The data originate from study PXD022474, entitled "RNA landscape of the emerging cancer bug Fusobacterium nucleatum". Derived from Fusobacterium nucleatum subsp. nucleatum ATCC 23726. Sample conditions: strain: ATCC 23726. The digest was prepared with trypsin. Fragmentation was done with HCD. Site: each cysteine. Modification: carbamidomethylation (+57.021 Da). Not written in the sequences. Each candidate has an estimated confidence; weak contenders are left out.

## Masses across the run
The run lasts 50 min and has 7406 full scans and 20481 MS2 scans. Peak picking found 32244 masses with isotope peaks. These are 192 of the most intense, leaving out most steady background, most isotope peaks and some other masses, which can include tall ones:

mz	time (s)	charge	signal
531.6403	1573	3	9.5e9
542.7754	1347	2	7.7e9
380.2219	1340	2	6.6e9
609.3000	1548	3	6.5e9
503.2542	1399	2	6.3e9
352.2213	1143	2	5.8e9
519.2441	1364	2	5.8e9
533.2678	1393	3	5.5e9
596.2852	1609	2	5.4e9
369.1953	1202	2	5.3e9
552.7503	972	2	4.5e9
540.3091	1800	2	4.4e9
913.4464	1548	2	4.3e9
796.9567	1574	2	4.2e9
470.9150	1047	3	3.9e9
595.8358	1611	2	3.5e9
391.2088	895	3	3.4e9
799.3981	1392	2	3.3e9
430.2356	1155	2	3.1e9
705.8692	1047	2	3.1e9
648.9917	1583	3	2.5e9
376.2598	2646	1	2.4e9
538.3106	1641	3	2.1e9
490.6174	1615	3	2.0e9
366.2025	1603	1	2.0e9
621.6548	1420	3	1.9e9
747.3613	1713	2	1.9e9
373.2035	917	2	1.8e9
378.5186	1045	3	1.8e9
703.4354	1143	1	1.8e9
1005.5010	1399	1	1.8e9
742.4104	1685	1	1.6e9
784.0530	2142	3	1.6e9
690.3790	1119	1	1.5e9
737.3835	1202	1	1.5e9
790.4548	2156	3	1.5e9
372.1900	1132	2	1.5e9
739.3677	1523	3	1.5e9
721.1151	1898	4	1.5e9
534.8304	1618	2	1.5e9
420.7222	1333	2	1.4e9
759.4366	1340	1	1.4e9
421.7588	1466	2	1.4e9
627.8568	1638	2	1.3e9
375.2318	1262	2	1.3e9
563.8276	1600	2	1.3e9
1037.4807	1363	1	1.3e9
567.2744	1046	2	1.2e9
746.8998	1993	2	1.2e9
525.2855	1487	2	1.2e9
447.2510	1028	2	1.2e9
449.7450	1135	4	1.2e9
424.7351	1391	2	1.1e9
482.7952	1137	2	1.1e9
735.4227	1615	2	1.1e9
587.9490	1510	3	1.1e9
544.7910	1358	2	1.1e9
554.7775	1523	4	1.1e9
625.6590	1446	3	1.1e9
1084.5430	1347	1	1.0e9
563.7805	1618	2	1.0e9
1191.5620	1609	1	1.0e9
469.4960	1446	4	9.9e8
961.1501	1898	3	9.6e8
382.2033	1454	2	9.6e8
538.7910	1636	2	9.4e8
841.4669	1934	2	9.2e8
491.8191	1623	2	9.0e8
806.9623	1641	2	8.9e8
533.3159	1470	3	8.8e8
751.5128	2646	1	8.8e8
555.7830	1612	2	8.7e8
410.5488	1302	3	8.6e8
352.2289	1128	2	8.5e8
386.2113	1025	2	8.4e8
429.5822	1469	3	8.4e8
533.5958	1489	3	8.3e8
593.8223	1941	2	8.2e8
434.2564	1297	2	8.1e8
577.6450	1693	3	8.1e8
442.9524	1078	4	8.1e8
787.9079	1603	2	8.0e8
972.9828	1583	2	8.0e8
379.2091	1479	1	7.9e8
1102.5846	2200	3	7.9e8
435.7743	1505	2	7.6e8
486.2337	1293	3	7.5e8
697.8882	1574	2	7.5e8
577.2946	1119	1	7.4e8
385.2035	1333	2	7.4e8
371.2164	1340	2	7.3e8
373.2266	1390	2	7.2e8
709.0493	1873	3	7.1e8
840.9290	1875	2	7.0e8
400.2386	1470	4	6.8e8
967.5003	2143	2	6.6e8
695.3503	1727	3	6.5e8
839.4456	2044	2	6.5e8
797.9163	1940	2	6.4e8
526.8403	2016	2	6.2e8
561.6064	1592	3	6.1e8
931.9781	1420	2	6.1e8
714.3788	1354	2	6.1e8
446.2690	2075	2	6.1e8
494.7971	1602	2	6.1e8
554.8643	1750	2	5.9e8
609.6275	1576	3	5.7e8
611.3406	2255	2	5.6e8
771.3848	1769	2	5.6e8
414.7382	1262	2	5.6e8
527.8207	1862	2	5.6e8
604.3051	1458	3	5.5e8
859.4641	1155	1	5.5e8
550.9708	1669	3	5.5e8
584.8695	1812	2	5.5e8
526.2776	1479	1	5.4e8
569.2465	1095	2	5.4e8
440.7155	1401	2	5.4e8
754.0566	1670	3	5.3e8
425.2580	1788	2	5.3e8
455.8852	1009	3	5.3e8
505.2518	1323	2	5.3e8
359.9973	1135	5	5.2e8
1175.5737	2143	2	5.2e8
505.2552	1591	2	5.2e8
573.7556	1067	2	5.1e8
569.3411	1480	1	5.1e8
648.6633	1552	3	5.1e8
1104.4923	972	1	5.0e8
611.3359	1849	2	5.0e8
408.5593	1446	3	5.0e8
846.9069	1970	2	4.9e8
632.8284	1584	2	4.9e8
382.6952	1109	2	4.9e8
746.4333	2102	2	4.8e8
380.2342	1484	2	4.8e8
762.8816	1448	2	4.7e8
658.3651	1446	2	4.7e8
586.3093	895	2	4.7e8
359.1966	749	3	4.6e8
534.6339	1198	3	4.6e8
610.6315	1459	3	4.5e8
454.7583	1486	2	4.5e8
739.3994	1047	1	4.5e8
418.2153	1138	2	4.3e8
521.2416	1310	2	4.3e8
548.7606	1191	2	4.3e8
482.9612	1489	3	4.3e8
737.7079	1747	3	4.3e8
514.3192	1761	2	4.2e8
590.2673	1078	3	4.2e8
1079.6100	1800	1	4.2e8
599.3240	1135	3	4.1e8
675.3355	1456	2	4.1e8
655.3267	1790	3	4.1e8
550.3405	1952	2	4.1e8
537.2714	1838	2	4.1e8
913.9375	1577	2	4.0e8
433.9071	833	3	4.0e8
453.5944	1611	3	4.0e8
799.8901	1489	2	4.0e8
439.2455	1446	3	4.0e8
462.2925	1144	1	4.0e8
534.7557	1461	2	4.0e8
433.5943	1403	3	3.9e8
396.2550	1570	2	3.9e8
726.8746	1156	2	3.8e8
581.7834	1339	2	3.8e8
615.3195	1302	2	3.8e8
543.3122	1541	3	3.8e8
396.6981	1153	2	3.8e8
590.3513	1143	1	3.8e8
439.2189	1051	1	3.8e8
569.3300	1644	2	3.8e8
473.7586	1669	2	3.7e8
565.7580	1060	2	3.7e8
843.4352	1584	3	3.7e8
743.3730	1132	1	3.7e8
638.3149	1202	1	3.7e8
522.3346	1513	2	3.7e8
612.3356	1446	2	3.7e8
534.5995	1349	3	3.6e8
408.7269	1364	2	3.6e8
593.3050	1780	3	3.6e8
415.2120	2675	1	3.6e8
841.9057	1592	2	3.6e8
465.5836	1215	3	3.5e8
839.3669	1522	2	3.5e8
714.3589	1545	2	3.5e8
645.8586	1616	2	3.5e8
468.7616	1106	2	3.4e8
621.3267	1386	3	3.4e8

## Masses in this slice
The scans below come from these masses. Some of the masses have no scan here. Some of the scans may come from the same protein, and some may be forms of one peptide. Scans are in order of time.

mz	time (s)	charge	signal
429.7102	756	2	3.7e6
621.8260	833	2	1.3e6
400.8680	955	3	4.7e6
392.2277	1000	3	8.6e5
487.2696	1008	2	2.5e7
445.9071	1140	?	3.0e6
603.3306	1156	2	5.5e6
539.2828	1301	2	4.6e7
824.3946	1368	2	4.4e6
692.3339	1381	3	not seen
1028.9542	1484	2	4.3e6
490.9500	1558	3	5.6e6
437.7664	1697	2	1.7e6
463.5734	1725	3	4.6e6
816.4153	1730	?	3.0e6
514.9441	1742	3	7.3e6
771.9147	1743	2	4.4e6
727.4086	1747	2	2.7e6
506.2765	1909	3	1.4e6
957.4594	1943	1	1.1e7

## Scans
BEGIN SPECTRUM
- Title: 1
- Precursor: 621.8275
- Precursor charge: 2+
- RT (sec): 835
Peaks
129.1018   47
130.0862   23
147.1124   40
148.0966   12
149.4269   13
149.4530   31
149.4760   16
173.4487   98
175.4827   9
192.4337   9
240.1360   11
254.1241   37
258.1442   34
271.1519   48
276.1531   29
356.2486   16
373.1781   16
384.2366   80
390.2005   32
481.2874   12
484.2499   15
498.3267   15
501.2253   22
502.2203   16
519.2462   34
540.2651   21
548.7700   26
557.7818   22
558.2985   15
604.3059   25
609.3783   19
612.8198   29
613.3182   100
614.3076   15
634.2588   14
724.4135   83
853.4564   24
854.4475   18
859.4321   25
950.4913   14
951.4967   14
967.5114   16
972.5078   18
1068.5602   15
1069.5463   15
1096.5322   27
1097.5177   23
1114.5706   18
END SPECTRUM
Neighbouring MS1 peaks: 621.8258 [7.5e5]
Top hit: NRLPKDENEK, 0.99
Peak annotations:
p-NH3(2+)	613.3182
b_6	724.4135
b_3	384.2366
b_2	271.1519
y_1-H2O	129.1018
y_1	147.1124
b_2-NH3	254.1241
y_2-H2O	258.1442
y_4	519.2462
y_3	390.2005
y_2	276.1531
p-H2O(2+)	612.8198
b_9	1096.5322
b_9(2+)	548.7700
y_7	859.4321
b_7	853.4564
y_1-NH3	130.0862
y_4-H2O	501.2253
b_9-NH3(2+)	540.2651
b_5	609.3783
y_8	972.5078
y_3-NH3	373.1781
b_8	967.5114
y_4-NH3	502.2203
b_8(2+)	484.2499
y_5	634.2588
b_4	481.2874

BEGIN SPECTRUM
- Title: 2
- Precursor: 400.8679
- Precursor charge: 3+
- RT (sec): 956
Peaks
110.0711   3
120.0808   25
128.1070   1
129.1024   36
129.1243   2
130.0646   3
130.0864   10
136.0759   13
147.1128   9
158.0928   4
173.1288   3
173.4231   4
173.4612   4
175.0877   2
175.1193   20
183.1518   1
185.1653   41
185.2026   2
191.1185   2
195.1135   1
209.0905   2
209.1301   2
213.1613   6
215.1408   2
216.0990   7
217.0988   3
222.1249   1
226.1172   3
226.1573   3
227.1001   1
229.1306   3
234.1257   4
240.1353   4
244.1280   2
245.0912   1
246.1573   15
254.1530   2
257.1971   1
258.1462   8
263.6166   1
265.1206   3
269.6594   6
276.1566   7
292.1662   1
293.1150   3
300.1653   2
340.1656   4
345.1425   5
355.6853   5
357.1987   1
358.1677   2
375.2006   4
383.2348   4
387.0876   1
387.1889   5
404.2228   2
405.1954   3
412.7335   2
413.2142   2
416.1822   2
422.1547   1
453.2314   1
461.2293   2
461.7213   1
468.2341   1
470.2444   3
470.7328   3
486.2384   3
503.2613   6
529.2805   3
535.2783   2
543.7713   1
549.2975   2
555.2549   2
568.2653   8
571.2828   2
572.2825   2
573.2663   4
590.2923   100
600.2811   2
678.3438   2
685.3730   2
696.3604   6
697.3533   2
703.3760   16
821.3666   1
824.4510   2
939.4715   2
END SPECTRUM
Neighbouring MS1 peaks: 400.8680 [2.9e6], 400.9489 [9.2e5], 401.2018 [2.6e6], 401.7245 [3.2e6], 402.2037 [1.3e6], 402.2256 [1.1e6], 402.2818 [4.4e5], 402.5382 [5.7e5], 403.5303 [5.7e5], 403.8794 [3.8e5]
Top hit: NFDKKYEEK, 0.99
Peak annotations:
y_1-H2O	129.1024
imm F	120.0808
imm Y	136.0759
y_1-NH3	130.0864
y_1	147.1128
y_4	568.2653
y_2-H2O	258.1462
y_2	276.1566
y_5	696.3604
y_3-H2O	387.1889
a_2	234.1257
y_5-NH3(2+)	340.1656
y_7(2+)	470.2444
y_3	405.1954
y_6-NH3(2+)	404.2228
y_6	824.4510
y_5-H2O	678.3438
y_7-H2O(2+)	461.2293
y_6(2+)	412.7335
y_7	939.4715
y_7-NH3(2+)	461.7213
y_8(2+)	543.7713
int. YEE	422.1547
b_2-NH3	245.0912

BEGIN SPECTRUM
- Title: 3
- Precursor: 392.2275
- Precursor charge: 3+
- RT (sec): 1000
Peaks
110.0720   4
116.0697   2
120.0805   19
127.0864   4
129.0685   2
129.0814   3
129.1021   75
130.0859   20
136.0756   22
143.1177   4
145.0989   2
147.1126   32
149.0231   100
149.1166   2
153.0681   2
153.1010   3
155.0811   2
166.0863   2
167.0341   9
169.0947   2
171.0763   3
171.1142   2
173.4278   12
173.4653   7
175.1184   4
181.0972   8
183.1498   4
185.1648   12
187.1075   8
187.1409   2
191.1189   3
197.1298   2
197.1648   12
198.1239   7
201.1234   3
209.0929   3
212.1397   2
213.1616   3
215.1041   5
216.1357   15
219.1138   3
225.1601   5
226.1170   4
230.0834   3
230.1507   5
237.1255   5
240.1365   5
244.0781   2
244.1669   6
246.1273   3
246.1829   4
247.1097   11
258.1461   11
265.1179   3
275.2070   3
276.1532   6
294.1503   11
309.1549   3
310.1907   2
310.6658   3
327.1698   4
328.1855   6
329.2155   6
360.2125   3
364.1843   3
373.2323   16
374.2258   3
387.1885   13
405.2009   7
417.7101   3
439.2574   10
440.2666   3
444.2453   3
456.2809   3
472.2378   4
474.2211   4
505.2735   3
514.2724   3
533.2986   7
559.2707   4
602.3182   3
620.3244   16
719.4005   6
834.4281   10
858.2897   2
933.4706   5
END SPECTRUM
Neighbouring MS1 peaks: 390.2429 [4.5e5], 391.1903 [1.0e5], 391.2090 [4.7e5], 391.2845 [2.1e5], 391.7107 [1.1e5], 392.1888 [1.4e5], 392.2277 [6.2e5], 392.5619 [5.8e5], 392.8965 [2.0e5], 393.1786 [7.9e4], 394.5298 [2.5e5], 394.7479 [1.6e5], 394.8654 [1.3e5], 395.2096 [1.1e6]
Top hit: KIVDVSKEEK, 0.99
Peak annotations:
y_1-H2O	129.1021
y_1	147.1126
y_1-NH3	130.0859
y_5	620.3244
y_3-H2O	387.1885
y_2-H2O	258.1461
y_7	834.4281
b_4-NH3	439.2574
y_3	405.2009
y_4	533.2986
y_2	276.1532
int. IVD	328.1855
y_6	719.4005
b_2-NH3	225.1601
y_8	933.4706
int. SKEE	474.2211
b_4	456.2809
y_5-H2O	602.3182
y_7(2+)	417.7101
int. VSKE	444.2453
y_5(2+)	310.6658

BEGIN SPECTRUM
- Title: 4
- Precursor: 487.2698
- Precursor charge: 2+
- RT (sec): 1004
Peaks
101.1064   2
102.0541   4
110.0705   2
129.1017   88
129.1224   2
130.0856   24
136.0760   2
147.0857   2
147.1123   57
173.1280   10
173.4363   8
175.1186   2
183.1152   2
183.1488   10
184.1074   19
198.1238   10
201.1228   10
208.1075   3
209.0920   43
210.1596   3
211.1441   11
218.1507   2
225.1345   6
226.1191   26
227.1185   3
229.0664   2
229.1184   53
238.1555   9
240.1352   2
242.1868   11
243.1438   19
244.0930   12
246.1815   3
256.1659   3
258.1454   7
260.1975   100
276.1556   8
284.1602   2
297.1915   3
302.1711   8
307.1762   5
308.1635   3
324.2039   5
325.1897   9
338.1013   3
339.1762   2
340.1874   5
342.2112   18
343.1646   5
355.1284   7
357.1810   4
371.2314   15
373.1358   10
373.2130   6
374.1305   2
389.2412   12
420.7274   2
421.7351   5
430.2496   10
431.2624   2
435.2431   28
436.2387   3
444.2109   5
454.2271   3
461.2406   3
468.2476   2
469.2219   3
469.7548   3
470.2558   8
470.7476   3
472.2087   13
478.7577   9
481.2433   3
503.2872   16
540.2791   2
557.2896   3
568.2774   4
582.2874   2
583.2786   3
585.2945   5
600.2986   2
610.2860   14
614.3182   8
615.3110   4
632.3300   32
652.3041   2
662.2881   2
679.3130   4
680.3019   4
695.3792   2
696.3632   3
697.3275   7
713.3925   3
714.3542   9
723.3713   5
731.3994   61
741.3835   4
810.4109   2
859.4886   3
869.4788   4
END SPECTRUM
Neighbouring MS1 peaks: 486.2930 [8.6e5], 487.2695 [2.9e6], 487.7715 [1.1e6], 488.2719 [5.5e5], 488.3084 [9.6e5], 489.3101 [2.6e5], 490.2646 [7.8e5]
Top hit: NKVENELK, 0.99
Peak annotations:
y_2	260.1975
y_1-H2O	129.1017
y_6	731.3994
y_1	147.1123
int. VE	229.1184
y_5	632.3300
b_2-NH3	226.1191
y_1-NH3	130.0856
b_2	243.1438
b_3	342.2112
y_4	503.2872
y_3-H2O	371.2314
int. VENE	472.2087
int. EN	244.0930
y_3	389.2412
y_2-H2O	242.1868
int. VE-CO	201.1228
y_7(2+)	430.2496
int. ENE	373.1358
b_3-NH3	325.1897
b_6	714.3542
p-NH3(2+)	478.7577
y_5-H2O	614.3182
b_6-NH3	697.3275
int. ENE-H2O	355.1284
b_2-H2O	225.1345
b_3-H2O	324.2039
y_7-NH3(2+)	421.7351
b_5	585.2945
int. VEN	343.1646
b_5-NH3	568.2774
imm E	102.0541
int. NEL	357.1810
y_7	859.4886
y_6-H2O	713.3925
b_4-NH3	454.2271
b_7-NH3	810.4109
imm K	101.1064

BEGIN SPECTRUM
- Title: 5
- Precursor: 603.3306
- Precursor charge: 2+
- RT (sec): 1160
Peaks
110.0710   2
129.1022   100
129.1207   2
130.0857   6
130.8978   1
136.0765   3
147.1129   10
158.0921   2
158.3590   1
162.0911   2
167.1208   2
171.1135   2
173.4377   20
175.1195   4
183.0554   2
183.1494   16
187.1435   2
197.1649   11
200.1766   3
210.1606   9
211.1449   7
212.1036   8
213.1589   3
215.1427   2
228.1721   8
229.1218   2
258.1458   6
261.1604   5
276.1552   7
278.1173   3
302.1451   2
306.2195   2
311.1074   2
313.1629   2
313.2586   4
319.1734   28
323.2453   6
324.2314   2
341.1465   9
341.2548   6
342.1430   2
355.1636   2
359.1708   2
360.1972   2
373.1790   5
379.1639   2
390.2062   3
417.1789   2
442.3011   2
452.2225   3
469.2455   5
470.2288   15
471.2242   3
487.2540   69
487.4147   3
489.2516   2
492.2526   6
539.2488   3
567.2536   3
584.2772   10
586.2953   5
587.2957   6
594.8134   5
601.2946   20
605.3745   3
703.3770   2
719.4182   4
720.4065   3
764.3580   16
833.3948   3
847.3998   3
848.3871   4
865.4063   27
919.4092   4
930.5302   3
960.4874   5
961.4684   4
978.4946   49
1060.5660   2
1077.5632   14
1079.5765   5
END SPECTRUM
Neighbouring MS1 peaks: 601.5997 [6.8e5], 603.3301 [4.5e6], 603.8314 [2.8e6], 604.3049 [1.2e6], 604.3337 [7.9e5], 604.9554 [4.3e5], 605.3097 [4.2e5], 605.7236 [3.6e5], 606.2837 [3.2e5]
Top hit: KVLTYNPNEK, 0.99
Peak annotations:
y_1-H2O	129.1022
y_4	487.2540
y_8	978.4946
y_7	865.4063
y_5	601.2946
y_6	764.3580
y_4-NH3	470.2288
y_9	1077.5632
y_1	147.1129
y_5-NH3	584.2772
int. PNE	341.1465
b_2-H2O	210.1606
b_2	228.1721
int. NP	212.1036
y_2	276.1552
b_2-NH3	211.1449
y_2-H2O	258.1458
b_3	341.2548
b_3-H2O	323.2453
y_1-NH3	130.0857
y_3-NH3	373.1790
y_4-H2O	469.2455
p-NH3(2+)	594.8134
y_8-H2O	960.4874
b_6	719.4182
a_3	313.2586
y_8-NH3	961.4684
y_7-NH3	848.3871
a_2	200.1766
imm Y	136.0765
b_5	605.3745
y_7-H2O	847.3998
int. VL	213.1589
b_4	442.3011
b_3-NH3	324.2314
int. TYN	379.1639

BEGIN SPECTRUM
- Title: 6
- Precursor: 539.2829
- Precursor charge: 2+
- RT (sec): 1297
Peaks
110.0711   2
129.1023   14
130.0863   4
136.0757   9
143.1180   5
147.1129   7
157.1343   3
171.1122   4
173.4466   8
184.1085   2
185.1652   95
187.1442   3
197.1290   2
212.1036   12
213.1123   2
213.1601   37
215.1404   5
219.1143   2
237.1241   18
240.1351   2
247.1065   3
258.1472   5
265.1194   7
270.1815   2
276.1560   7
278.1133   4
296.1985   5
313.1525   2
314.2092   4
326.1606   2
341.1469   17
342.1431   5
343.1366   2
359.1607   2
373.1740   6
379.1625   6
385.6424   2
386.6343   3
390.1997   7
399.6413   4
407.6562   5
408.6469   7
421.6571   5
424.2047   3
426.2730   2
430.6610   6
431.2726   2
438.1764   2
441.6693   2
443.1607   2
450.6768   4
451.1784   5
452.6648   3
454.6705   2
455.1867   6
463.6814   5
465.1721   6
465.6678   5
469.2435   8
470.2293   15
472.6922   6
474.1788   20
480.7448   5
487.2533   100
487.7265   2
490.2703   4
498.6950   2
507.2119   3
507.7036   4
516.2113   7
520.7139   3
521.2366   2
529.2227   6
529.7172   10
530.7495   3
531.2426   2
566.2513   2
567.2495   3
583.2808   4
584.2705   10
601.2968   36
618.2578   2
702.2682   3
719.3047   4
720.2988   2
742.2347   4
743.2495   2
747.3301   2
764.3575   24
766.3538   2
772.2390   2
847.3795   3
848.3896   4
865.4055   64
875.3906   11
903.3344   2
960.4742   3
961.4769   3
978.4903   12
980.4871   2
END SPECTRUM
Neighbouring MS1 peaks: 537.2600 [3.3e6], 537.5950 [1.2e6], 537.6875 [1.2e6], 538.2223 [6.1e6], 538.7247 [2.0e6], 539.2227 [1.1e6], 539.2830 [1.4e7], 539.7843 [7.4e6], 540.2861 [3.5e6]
Compared with scan 5, this peptide measures about 128.10 Da lighter. Recurring here: scan 5's y_1, y_2, y_4, y_5, y_6, y_7 and y_8. Shifted by that mass: scan 5's b_3 to 213.1601 (b_2 here), b_4 to 314.2092 (b_3 here).
Top hit: VLTYNPNEK, 0.99
Peak annotations:
y_4	487.2533
a_2	185.1652
y_7	865.4055
b_2	213.1601
y_5	601.2968
y_6	764.3575
int. TY-CO	237.1241
int. PNE	341.1469
y_4-NH3	470.2293
y_1-H2O	129.1023
y_8	978.4903
int. NP	212.1036
y_5-NH3	584.2705
imm Y	136.0757
y_4-H2O	469.2435
int. TY	265.1194
y_1	147.1129
y_3	390.1997
y_2	276.1560
int. TYN	379.1625
int. NPNE	455.1867
y_3-NH3	373.1740
int. LT	215.1404
y_2-H2O	258.1472
b_3-H2O	296.1985
y_8-H2O(2+)	480.7448
b_3	314.2092
y_5-H2O	583.2808
int. YN	278.1133
y_1-NH3	130.0863
y_8-H2O isotope	961.4769
y_8-H2O	960.4742
int. TY-H2O	247.1065
int. LT-CO	187.1442
y_7-H2O(2+)	424.2047
int. NP-CO	184.1085
y_6-NH3	747.3301
int. LT-H2O	197.1290

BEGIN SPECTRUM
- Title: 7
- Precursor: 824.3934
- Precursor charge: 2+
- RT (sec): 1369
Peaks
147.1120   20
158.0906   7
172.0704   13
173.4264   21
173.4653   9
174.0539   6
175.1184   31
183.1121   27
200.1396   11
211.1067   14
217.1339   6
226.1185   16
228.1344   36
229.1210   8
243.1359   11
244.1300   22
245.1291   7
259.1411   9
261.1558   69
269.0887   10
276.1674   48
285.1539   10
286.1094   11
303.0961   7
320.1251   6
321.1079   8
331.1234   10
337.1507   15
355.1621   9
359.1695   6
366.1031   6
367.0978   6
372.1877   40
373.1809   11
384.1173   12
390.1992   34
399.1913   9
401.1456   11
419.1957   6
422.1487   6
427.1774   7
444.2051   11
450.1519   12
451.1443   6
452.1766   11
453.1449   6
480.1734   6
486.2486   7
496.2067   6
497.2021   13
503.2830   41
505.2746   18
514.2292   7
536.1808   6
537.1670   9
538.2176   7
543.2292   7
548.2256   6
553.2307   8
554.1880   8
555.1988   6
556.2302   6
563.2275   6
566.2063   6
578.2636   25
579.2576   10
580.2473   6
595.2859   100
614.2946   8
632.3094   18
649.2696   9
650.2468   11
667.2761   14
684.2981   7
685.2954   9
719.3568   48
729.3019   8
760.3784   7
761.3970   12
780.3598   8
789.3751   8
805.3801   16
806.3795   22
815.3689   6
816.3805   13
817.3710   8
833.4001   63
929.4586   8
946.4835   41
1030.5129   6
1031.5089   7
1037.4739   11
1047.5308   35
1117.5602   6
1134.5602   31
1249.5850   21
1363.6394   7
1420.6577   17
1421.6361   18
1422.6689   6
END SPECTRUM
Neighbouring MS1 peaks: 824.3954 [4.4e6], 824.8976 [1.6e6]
Top hit: INGNDSTLNSEIENK, 0.99
Peak annotations:
y_2	261.1558
y_7	833.4001
y_6	719.3568
y_4	503.2830
y_8	946.4835
y_3-H2O	372.1877
b_2	228.1344
y_9	1047.5308
y_3	390.1992
y_10	1134.5602
y_2-NH3	244.1300
y_11	1249.5850
y_1	147.1120
y_13	1420.6577
b_2-NH3	211.1067
b_5-NH3	497.2021
int. NG	172.0704
y_7-NH3	816.3805
int. EI	243.1359
a_2	200.1396
b_3	285.1539
int. NSE	331.1234
y_8-NH3	929.4586
y_9-NH3 isotope	1031.5089
b_5	514.2292
b_7-H2O	684.2981
y_12	1363.6394
y_4-NH3	486.2486
y_9-NH3	1030.5129

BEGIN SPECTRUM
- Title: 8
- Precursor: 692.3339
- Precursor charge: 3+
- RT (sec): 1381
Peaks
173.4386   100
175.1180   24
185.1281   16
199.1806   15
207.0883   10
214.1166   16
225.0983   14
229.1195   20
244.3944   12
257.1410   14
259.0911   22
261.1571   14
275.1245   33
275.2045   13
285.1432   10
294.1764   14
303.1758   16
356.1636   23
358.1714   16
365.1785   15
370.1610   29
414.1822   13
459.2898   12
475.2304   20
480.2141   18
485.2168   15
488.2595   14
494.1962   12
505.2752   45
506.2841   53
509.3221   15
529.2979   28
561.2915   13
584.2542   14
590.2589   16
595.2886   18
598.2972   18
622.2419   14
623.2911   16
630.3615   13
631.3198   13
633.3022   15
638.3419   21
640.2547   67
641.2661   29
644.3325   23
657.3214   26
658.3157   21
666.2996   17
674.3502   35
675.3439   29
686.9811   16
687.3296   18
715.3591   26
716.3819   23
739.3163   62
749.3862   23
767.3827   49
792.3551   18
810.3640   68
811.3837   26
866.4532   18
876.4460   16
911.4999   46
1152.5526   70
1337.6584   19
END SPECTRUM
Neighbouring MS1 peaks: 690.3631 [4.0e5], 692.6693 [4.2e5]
Top hit: HSTPCGVALGDNVEEAYKK, 0.98
Peak annotations:
y_10	1152.5526
b_8	810.3640
b_6	640.2547
b_7	739.3163
y_6	767.3827
b_7(2+)	370.1610
y_6-H2O	749.3862
y_5	638.3419
y_7	866.4532
int. PCGVAL	598.2972
b_8-H2O	792.3551
int. PCGVA	485.2168
b_6-H2O	622.2419
b_2	225.0983
y_2	275.2045
b_2-H2O	207.0883

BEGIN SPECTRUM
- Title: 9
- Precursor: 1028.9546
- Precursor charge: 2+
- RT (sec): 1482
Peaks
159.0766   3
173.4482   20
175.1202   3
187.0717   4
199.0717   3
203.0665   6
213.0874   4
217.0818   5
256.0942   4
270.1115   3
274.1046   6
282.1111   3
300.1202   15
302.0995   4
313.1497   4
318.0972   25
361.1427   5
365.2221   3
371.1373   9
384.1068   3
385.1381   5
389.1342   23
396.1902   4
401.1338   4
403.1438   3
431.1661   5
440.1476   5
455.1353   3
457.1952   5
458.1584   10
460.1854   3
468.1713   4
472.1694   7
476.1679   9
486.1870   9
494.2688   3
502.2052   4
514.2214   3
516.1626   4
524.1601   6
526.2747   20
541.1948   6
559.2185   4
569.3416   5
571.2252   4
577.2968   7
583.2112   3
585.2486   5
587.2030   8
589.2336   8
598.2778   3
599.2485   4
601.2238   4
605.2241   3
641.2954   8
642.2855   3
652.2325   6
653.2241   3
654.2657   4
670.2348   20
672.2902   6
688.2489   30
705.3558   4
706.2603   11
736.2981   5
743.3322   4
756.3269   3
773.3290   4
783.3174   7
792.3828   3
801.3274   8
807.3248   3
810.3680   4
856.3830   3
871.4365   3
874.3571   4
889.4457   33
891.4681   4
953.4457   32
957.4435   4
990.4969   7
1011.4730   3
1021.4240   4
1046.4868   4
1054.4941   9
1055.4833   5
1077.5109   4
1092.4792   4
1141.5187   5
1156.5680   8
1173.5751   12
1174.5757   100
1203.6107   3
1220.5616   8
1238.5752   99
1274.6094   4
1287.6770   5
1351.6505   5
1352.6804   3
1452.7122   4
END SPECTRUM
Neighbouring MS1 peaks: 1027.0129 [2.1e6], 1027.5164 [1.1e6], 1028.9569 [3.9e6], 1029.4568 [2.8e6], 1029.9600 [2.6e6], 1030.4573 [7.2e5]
Top hit: SDDASETIPSTPSQM[Oxidation]EFAK, 0.99
Peak annotations:
y_11-CH4SO	1174.5757
y_11	1238.5752
y_8-CH4SO	889.4457
y_8	953.4457
b_7-H2O	688.2489
b_3	318.0972
b_4	389.1342
b_7	706.2603
b_5-H2O	458.1584
b_5	476.1679
y_9	1054.4941
b_8-H2O	801.3274
int. PSQM[Oxidation]E	589.2336
y_5	641.2954
b_6-H2O	587.2030
y_11-H2O	1220.5616
y_9-CH4SO	990.4969
b_2	203.0665
int. DAS	274.1046
y_12	1351.6505
y_10	1141.5187
int. PSQM[Oxidation]EF	736.2981
int. DAS-H2O	256.0942
y_6-CH4SO	705.3558
y_13	1452.7122
int. DDA	302.0995
y_3	365.2221
y_7	856.3830
int. PSQM[Oxidation]	460.1854
y_4	494.2688

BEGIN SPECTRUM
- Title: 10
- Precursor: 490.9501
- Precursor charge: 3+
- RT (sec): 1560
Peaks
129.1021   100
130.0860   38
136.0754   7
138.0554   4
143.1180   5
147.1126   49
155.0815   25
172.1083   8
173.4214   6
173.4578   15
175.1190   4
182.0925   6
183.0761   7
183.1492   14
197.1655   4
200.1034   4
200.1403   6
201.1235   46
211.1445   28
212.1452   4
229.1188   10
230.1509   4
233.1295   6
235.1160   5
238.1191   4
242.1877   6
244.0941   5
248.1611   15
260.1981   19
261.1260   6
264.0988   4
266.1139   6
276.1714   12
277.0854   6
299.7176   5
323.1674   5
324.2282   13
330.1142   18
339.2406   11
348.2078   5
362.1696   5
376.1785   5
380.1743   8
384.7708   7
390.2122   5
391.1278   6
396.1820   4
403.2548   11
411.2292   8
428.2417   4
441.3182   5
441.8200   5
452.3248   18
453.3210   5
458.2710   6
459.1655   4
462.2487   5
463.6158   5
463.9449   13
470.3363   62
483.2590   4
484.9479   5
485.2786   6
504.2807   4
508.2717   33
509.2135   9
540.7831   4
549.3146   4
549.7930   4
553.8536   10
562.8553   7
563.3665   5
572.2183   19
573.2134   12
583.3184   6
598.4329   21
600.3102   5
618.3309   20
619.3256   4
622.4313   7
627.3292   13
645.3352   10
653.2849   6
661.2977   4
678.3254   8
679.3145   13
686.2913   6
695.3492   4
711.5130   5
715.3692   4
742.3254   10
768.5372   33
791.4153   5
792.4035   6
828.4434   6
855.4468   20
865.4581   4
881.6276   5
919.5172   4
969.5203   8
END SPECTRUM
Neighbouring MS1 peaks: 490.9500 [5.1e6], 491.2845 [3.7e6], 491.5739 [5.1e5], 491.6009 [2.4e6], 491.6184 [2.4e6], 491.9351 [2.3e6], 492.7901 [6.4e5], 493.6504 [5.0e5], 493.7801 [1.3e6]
Top hit: QAM[Oxidation]ENLGIKPLIK, 0.99
Peak annotations:
y_1-H2O	129.1021
y_4	470.3363
y_1	147.1126
y_1-NH3	130.0860
y_7	768.5372
y_5	598.4329
y_2	260.1981
b_5-H2O	572.2183
y_4-H2O	452.3248
b_3-NH3	330.1142
int. PLI	324.2282
int. IKP	339.2406
y_10-H2O(2+)	553.8536
b_7-H2O	742.3254
a_2	172.1083
y_7(2+)	384.7708
y_10(2+)	562.8553
b_2-NH3	183.0761
p-NH3(3+)	485.2786
y_2-H2O	242.1877
b_2-H2O	182.0925
b_6-NH3	686.2913
int. M[Oxidation]EN	391.1278
p-H2O(3+)	484.9479
y_8	881.6276
y_8(2+) isotope	441.8200
y_8(2+)	441.3182
y_5(2+)	299.7176
y_6	711.5130
b_10-H2O(2+)	540.7831
b_2	200.1034
b_10(2+)	549.7930

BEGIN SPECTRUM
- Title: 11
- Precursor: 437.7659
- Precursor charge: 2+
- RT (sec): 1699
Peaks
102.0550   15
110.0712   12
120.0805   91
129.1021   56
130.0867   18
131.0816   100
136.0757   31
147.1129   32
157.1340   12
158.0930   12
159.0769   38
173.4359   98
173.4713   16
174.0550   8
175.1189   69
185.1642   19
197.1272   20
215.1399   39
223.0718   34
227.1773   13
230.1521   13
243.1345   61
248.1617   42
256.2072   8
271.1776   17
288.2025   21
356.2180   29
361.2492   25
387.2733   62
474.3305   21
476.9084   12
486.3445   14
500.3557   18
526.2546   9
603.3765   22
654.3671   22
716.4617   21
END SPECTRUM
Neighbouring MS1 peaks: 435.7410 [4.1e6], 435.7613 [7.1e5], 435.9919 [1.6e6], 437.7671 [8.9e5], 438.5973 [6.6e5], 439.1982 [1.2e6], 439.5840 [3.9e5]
Top hit: SALEILTK, 0.99
Peak annotations:
a_2	131.0816
y_1-H2O	129.1021
y_2	248.1617
b_2	159.0769
y_1	147.1129
int. LEI	356.2180
y_3	361.2492
y_5	603.3765
y_4	474.3305
y_6	716.4617
y_1-NH3	130.0867
imm E	102.0550
y_2-H2O	230.1521

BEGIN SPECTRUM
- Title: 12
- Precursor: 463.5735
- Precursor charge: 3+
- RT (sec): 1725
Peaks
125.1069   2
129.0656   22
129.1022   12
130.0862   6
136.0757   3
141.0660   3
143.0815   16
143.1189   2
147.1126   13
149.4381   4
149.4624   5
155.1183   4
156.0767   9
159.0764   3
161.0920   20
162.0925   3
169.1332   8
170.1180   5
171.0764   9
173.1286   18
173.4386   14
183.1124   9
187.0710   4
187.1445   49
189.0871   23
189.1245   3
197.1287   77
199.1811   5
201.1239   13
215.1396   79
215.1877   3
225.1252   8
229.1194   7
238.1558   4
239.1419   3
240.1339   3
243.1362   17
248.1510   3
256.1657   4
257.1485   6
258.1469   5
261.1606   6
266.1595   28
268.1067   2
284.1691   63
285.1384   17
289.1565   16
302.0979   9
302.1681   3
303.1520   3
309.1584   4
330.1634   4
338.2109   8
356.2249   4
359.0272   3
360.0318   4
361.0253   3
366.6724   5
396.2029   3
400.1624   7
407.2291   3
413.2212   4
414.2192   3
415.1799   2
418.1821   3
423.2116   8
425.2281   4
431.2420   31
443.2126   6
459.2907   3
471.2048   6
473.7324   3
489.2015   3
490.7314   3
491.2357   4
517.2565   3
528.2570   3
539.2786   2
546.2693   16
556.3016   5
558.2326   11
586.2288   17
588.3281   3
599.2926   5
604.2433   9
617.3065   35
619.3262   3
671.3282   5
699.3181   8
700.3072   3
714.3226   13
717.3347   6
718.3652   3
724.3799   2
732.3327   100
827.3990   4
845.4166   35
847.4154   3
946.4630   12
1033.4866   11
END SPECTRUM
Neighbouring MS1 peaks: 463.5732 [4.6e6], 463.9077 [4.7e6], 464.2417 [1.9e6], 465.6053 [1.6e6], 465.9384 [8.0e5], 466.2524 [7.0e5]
Top hit: EILSTIDADFHK, 0.99
Peak annotations:
y_6	732.3327
a_2	215.1396
y_2	284.1691
y_5	617.3065
y_7	845.4166
y_3	431.2420
y_2-H2O	266.1595
int. ST	189.0871
int. ST-CO	161.0920
int. LS-CO	173.1286
b_2	243.1362
y_4	546.2693
y_1	147.1126
int. LS	201.1239
y_6-H2O	714.3226
y_1-H2O	129.1022
y_8	946.4630
y_9	1033.4866
int. LS-H2O	183.1124
int. DAD	302.0979
int. ST-H2O	171.0764
b_2-H2O	225.1252
y_7(2+)	423.2116
b_3-H2O	338.2109
int. DFH	400.1624
int. ID	229.1194
y_1-NH3	130.0862
y_5-H2O	599.2926
y_6(2+)	366.6724
y_5(2+)	309.1584
b_3	356.2249
int. DA	187.0710
y_7-H2O	827.3990
y_4-H2O	528.2570
y_8(2+)	473.7324
y_9(2+)	517.2565
y_3-NH3	414.2192
int. DA-CO	159.0764

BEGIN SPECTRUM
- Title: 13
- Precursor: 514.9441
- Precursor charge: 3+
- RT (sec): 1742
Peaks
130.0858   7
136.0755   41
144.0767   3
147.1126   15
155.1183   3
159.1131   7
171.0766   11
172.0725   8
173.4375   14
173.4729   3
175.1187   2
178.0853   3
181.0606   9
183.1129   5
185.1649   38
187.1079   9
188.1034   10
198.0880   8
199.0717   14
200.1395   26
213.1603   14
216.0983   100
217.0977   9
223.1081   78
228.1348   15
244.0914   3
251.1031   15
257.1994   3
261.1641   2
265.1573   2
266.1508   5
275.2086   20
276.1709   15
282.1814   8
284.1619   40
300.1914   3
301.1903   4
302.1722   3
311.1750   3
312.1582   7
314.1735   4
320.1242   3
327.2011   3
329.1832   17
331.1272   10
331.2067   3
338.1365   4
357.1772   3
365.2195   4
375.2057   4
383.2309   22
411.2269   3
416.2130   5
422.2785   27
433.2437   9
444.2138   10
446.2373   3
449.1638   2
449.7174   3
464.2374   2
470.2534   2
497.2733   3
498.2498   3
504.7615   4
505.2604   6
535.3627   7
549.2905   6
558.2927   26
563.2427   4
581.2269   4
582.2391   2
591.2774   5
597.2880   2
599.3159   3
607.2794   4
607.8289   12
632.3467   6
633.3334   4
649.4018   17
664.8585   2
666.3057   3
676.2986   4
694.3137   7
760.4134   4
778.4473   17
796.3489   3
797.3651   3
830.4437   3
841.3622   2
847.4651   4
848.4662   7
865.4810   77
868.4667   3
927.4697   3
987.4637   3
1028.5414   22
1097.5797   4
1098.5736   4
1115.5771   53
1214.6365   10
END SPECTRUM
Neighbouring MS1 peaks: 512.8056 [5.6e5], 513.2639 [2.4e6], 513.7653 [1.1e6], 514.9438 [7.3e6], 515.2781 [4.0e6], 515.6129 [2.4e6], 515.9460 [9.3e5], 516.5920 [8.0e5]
Top hit: TNIVSYSENIFKK, 0.99
Peak annotations:
b_2	216.0983
int. SY-CO	223.1081
y_7	865.4810
y_9	1115.5771
imm Y	136.0755
int. IV-CO	185.1649
y_3	422.2785
y_9(2+)	558.2927
int. NI-CO	200.1395
y_8	1028.5414
y_2	275.2086
y_6	778.4473
y_5	649.4018
b_3	329.1832
int. NI	228.1348
int. SY	251.1031
int. FK	276.1709
y_1	147.1126
b_2-NH3	199.0717
int. IV	213.1603
y_10(2+)	607.8289
y_10	1214.6365
a_2	188.1034
int. SENI	444.2138
int. SEN	331.1272
y_7(2+)	433.2437
int. VS	187.1079
b_2-H2O	198.0880
int. IVS-H2O	282.1814
y_1-NH3	130.0858
b_3-NH3	312.1582
int. VS-CO	159.1131
y_4	535.3627
y_9-H2O(2+)	549.2905
y_7-H2O	847.4651
int. SYS	338.1365
a_3	301.1903
int. NIF	375.2057
int. IVS	300.1914
y_10-NH3(2+)	599.3159
y_2-H2O	257.1994
int. NIV	327.2011
b_3-H2O	311.1750
int. SYS-H2O	320.1242
b_5-H2O	497.2733
int. ENI	357.1772
int. EN	244.0914
b_4-NH3	411.2269

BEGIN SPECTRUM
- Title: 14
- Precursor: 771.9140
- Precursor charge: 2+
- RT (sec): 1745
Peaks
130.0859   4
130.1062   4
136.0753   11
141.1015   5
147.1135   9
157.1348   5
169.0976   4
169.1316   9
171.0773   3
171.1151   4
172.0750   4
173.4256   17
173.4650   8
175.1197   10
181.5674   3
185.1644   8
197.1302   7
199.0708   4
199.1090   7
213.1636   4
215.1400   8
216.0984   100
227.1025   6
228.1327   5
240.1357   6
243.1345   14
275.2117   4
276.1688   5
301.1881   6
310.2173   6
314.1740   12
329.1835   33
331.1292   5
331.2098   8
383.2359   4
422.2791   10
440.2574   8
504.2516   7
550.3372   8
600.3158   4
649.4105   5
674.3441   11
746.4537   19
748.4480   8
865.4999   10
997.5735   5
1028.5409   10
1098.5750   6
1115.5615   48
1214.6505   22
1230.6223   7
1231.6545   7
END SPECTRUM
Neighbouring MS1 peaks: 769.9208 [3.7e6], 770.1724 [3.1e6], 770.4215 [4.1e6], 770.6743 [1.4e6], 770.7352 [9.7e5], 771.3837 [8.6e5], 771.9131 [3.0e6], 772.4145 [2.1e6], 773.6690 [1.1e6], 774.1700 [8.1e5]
The same neutral mass as scan 13, at another charge and at about the same time. Shared peaks include that scan's b_3, y_1, y_2, y_3, y_5, y_8, y_9 and y_10.
Top hit: TNIVSYSENIFKK, 0.99
Peak annotations:
b_2	216.0984
y_9	1115.5615
b_3	329.1835
y_10	1214.6505
imm Y	136.0753
y_8	1028.5409
y_3	422.2791
y_1	147.1135
int. ENIF	504.2516
a_3	301.1881
y_5	649.4105
int. SEN	331.1292
b_2-NH3	199.0708
y_1-NH3	130.0859
y_2	275.2117

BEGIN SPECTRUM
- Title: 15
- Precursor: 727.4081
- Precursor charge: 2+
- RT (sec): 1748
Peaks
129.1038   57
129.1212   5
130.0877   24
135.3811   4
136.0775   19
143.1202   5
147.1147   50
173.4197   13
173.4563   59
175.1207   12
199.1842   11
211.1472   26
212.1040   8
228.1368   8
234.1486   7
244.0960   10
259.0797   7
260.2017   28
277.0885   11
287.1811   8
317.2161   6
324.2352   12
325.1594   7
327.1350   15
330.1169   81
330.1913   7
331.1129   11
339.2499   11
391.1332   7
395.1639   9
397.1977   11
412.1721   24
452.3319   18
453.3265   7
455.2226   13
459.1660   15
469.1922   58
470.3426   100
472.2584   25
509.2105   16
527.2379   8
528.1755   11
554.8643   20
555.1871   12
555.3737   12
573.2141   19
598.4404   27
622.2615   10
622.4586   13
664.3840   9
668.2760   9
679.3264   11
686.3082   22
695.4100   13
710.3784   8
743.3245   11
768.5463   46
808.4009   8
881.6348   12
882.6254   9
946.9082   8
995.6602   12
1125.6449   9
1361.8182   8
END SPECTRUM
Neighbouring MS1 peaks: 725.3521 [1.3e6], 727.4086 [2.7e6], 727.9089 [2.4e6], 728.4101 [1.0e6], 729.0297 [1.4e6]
Against scan 10, the neutral mass is about 17.03 Da lighter. Recurring here: that scan's y_1, y_2, y_4, y_5, y_7 and y_8.
Top hit: [Gln->pyro-Glu]-QAM[Oxidation]ENLGIKPLIK, 0.99
Peak annotations:
y_4	470.3426
b_3	330.1169
y_1-H2O	129.1038
y_1	147.1147
y_7	768.5463
y_2	260.2017
y_5	598.4404
y_1-NH3	130.0877
b_5	573.2141
y_4-H2O	452.3319
b_5-CH4SO	509.2105
b_4	459.1660
int. PLI	324.2352
y_8	881.6348
b_7	743.3245
b_4-CH4SO	395.1639
b_6-H2O	668.2760
int. M[Oxidation]EN	391.1332

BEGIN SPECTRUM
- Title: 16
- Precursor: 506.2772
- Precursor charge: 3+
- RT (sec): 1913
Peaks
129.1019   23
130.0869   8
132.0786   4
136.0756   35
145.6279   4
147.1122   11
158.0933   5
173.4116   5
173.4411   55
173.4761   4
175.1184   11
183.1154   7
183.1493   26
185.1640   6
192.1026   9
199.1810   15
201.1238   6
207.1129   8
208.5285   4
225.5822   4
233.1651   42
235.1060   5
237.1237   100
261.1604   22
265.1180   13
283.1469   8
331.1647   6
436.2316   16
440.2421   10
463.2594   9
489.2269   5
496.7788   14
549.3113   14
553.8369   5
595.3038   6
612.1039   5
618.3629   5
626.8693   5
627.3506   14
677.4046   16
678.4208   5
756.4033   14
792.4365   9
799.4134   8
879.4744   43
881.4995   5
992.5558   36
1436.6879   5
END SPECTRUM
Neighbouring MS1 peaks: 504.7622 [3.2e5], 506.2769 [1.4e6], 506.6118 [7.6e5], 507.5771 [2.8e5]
Top hit: TYFIISDKIFNR, 0.99
Peak annotations:
a_2	237.1237
y_7	879.4744
int. FI-CO	233.1651
y_8	992.5558
imm Y	136.0756
int. FI	261.1604
y_5	677.4046
y_3	436.2316
y_4	549.3113
y_8(2+)	496.7788
b_2	265.1180
y_1	175.1184
y_7(2+)	440.2421
y_6	792.4365
int. IS	201.1238
y_1-NH3	158.0933

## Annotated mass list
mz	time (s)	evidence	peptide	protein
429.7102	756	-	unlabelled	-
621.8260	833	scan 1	NRLPKDENEK	Uncharacterized protein (D5RF13)
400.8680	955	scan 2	NFDKKYEEK	Uncharacterized protein (D5RF13)
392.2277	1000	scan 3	KIVDVSKEEK	Uncharacterized protein (D5REM6)
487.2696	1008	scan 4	NKVENELK	Uncharacterized protein (D5RF13)
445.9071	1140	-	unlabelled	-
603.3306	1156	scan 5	KVLTYNPNEK	Uncharacterized protein (D5RF13)
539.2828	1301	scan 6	VLTYNPNEK	Uncharacterized protein (D5RF13)
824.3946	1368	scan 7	INGNDSTLNSEIENK	Uncharacterized protein (D5RF13)
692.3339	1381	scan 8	HSTPCGVALGDNVEEAYKK	purH
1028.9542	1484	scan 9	SDDASETIPSTPSQM[Oxidation]EFAK	pepT
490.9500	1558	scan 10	QAM[Oxidation]ENLGIKPLIK	pepT
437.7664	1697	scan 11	SALEILTK	purH
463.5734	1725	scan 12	EILSTIDADFHK	Uncharacterized protein (D5RF13)
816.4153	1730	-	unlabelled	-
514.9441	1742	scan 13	TNIVSYSENIFKK	Uncharacterized protein (D5RF13)
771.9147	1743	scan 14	TNIVSYSENIFKK	Uncharacterized protein (D5RF13)
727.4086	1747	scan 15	[Gln->pyro-Glu]-QAM[Oxidation]ENLGIKPLIK	pepT
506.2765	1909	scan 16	TYFIISDKIFNR	Uncharacterized protein (D5RF13)
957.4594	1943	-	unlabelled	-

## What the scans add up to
- Scans 1, 2, 4, 5, 6, 7, 12, 13, 14 and 16: 9 peptides of Uncharacterized protein (HMPREF0397_1798, D5RF13). These scans cover residues 163-180, 194-208, 265-277, 304-312, 315-336 and 351-362 of its 364 residues.
- Scans 8 and 11: 2 peptides of Bifunctional purine biosynthesis protein PurH (purH, D5RA24). These scans cover residues 269-287 and 331-338 of its 504 residues.
- Scans 9, 10 and 15: 2 peptides of Peptidase T (pepT, P58794). These scans cover residues 23-41 and 343-355 of its 412 residues.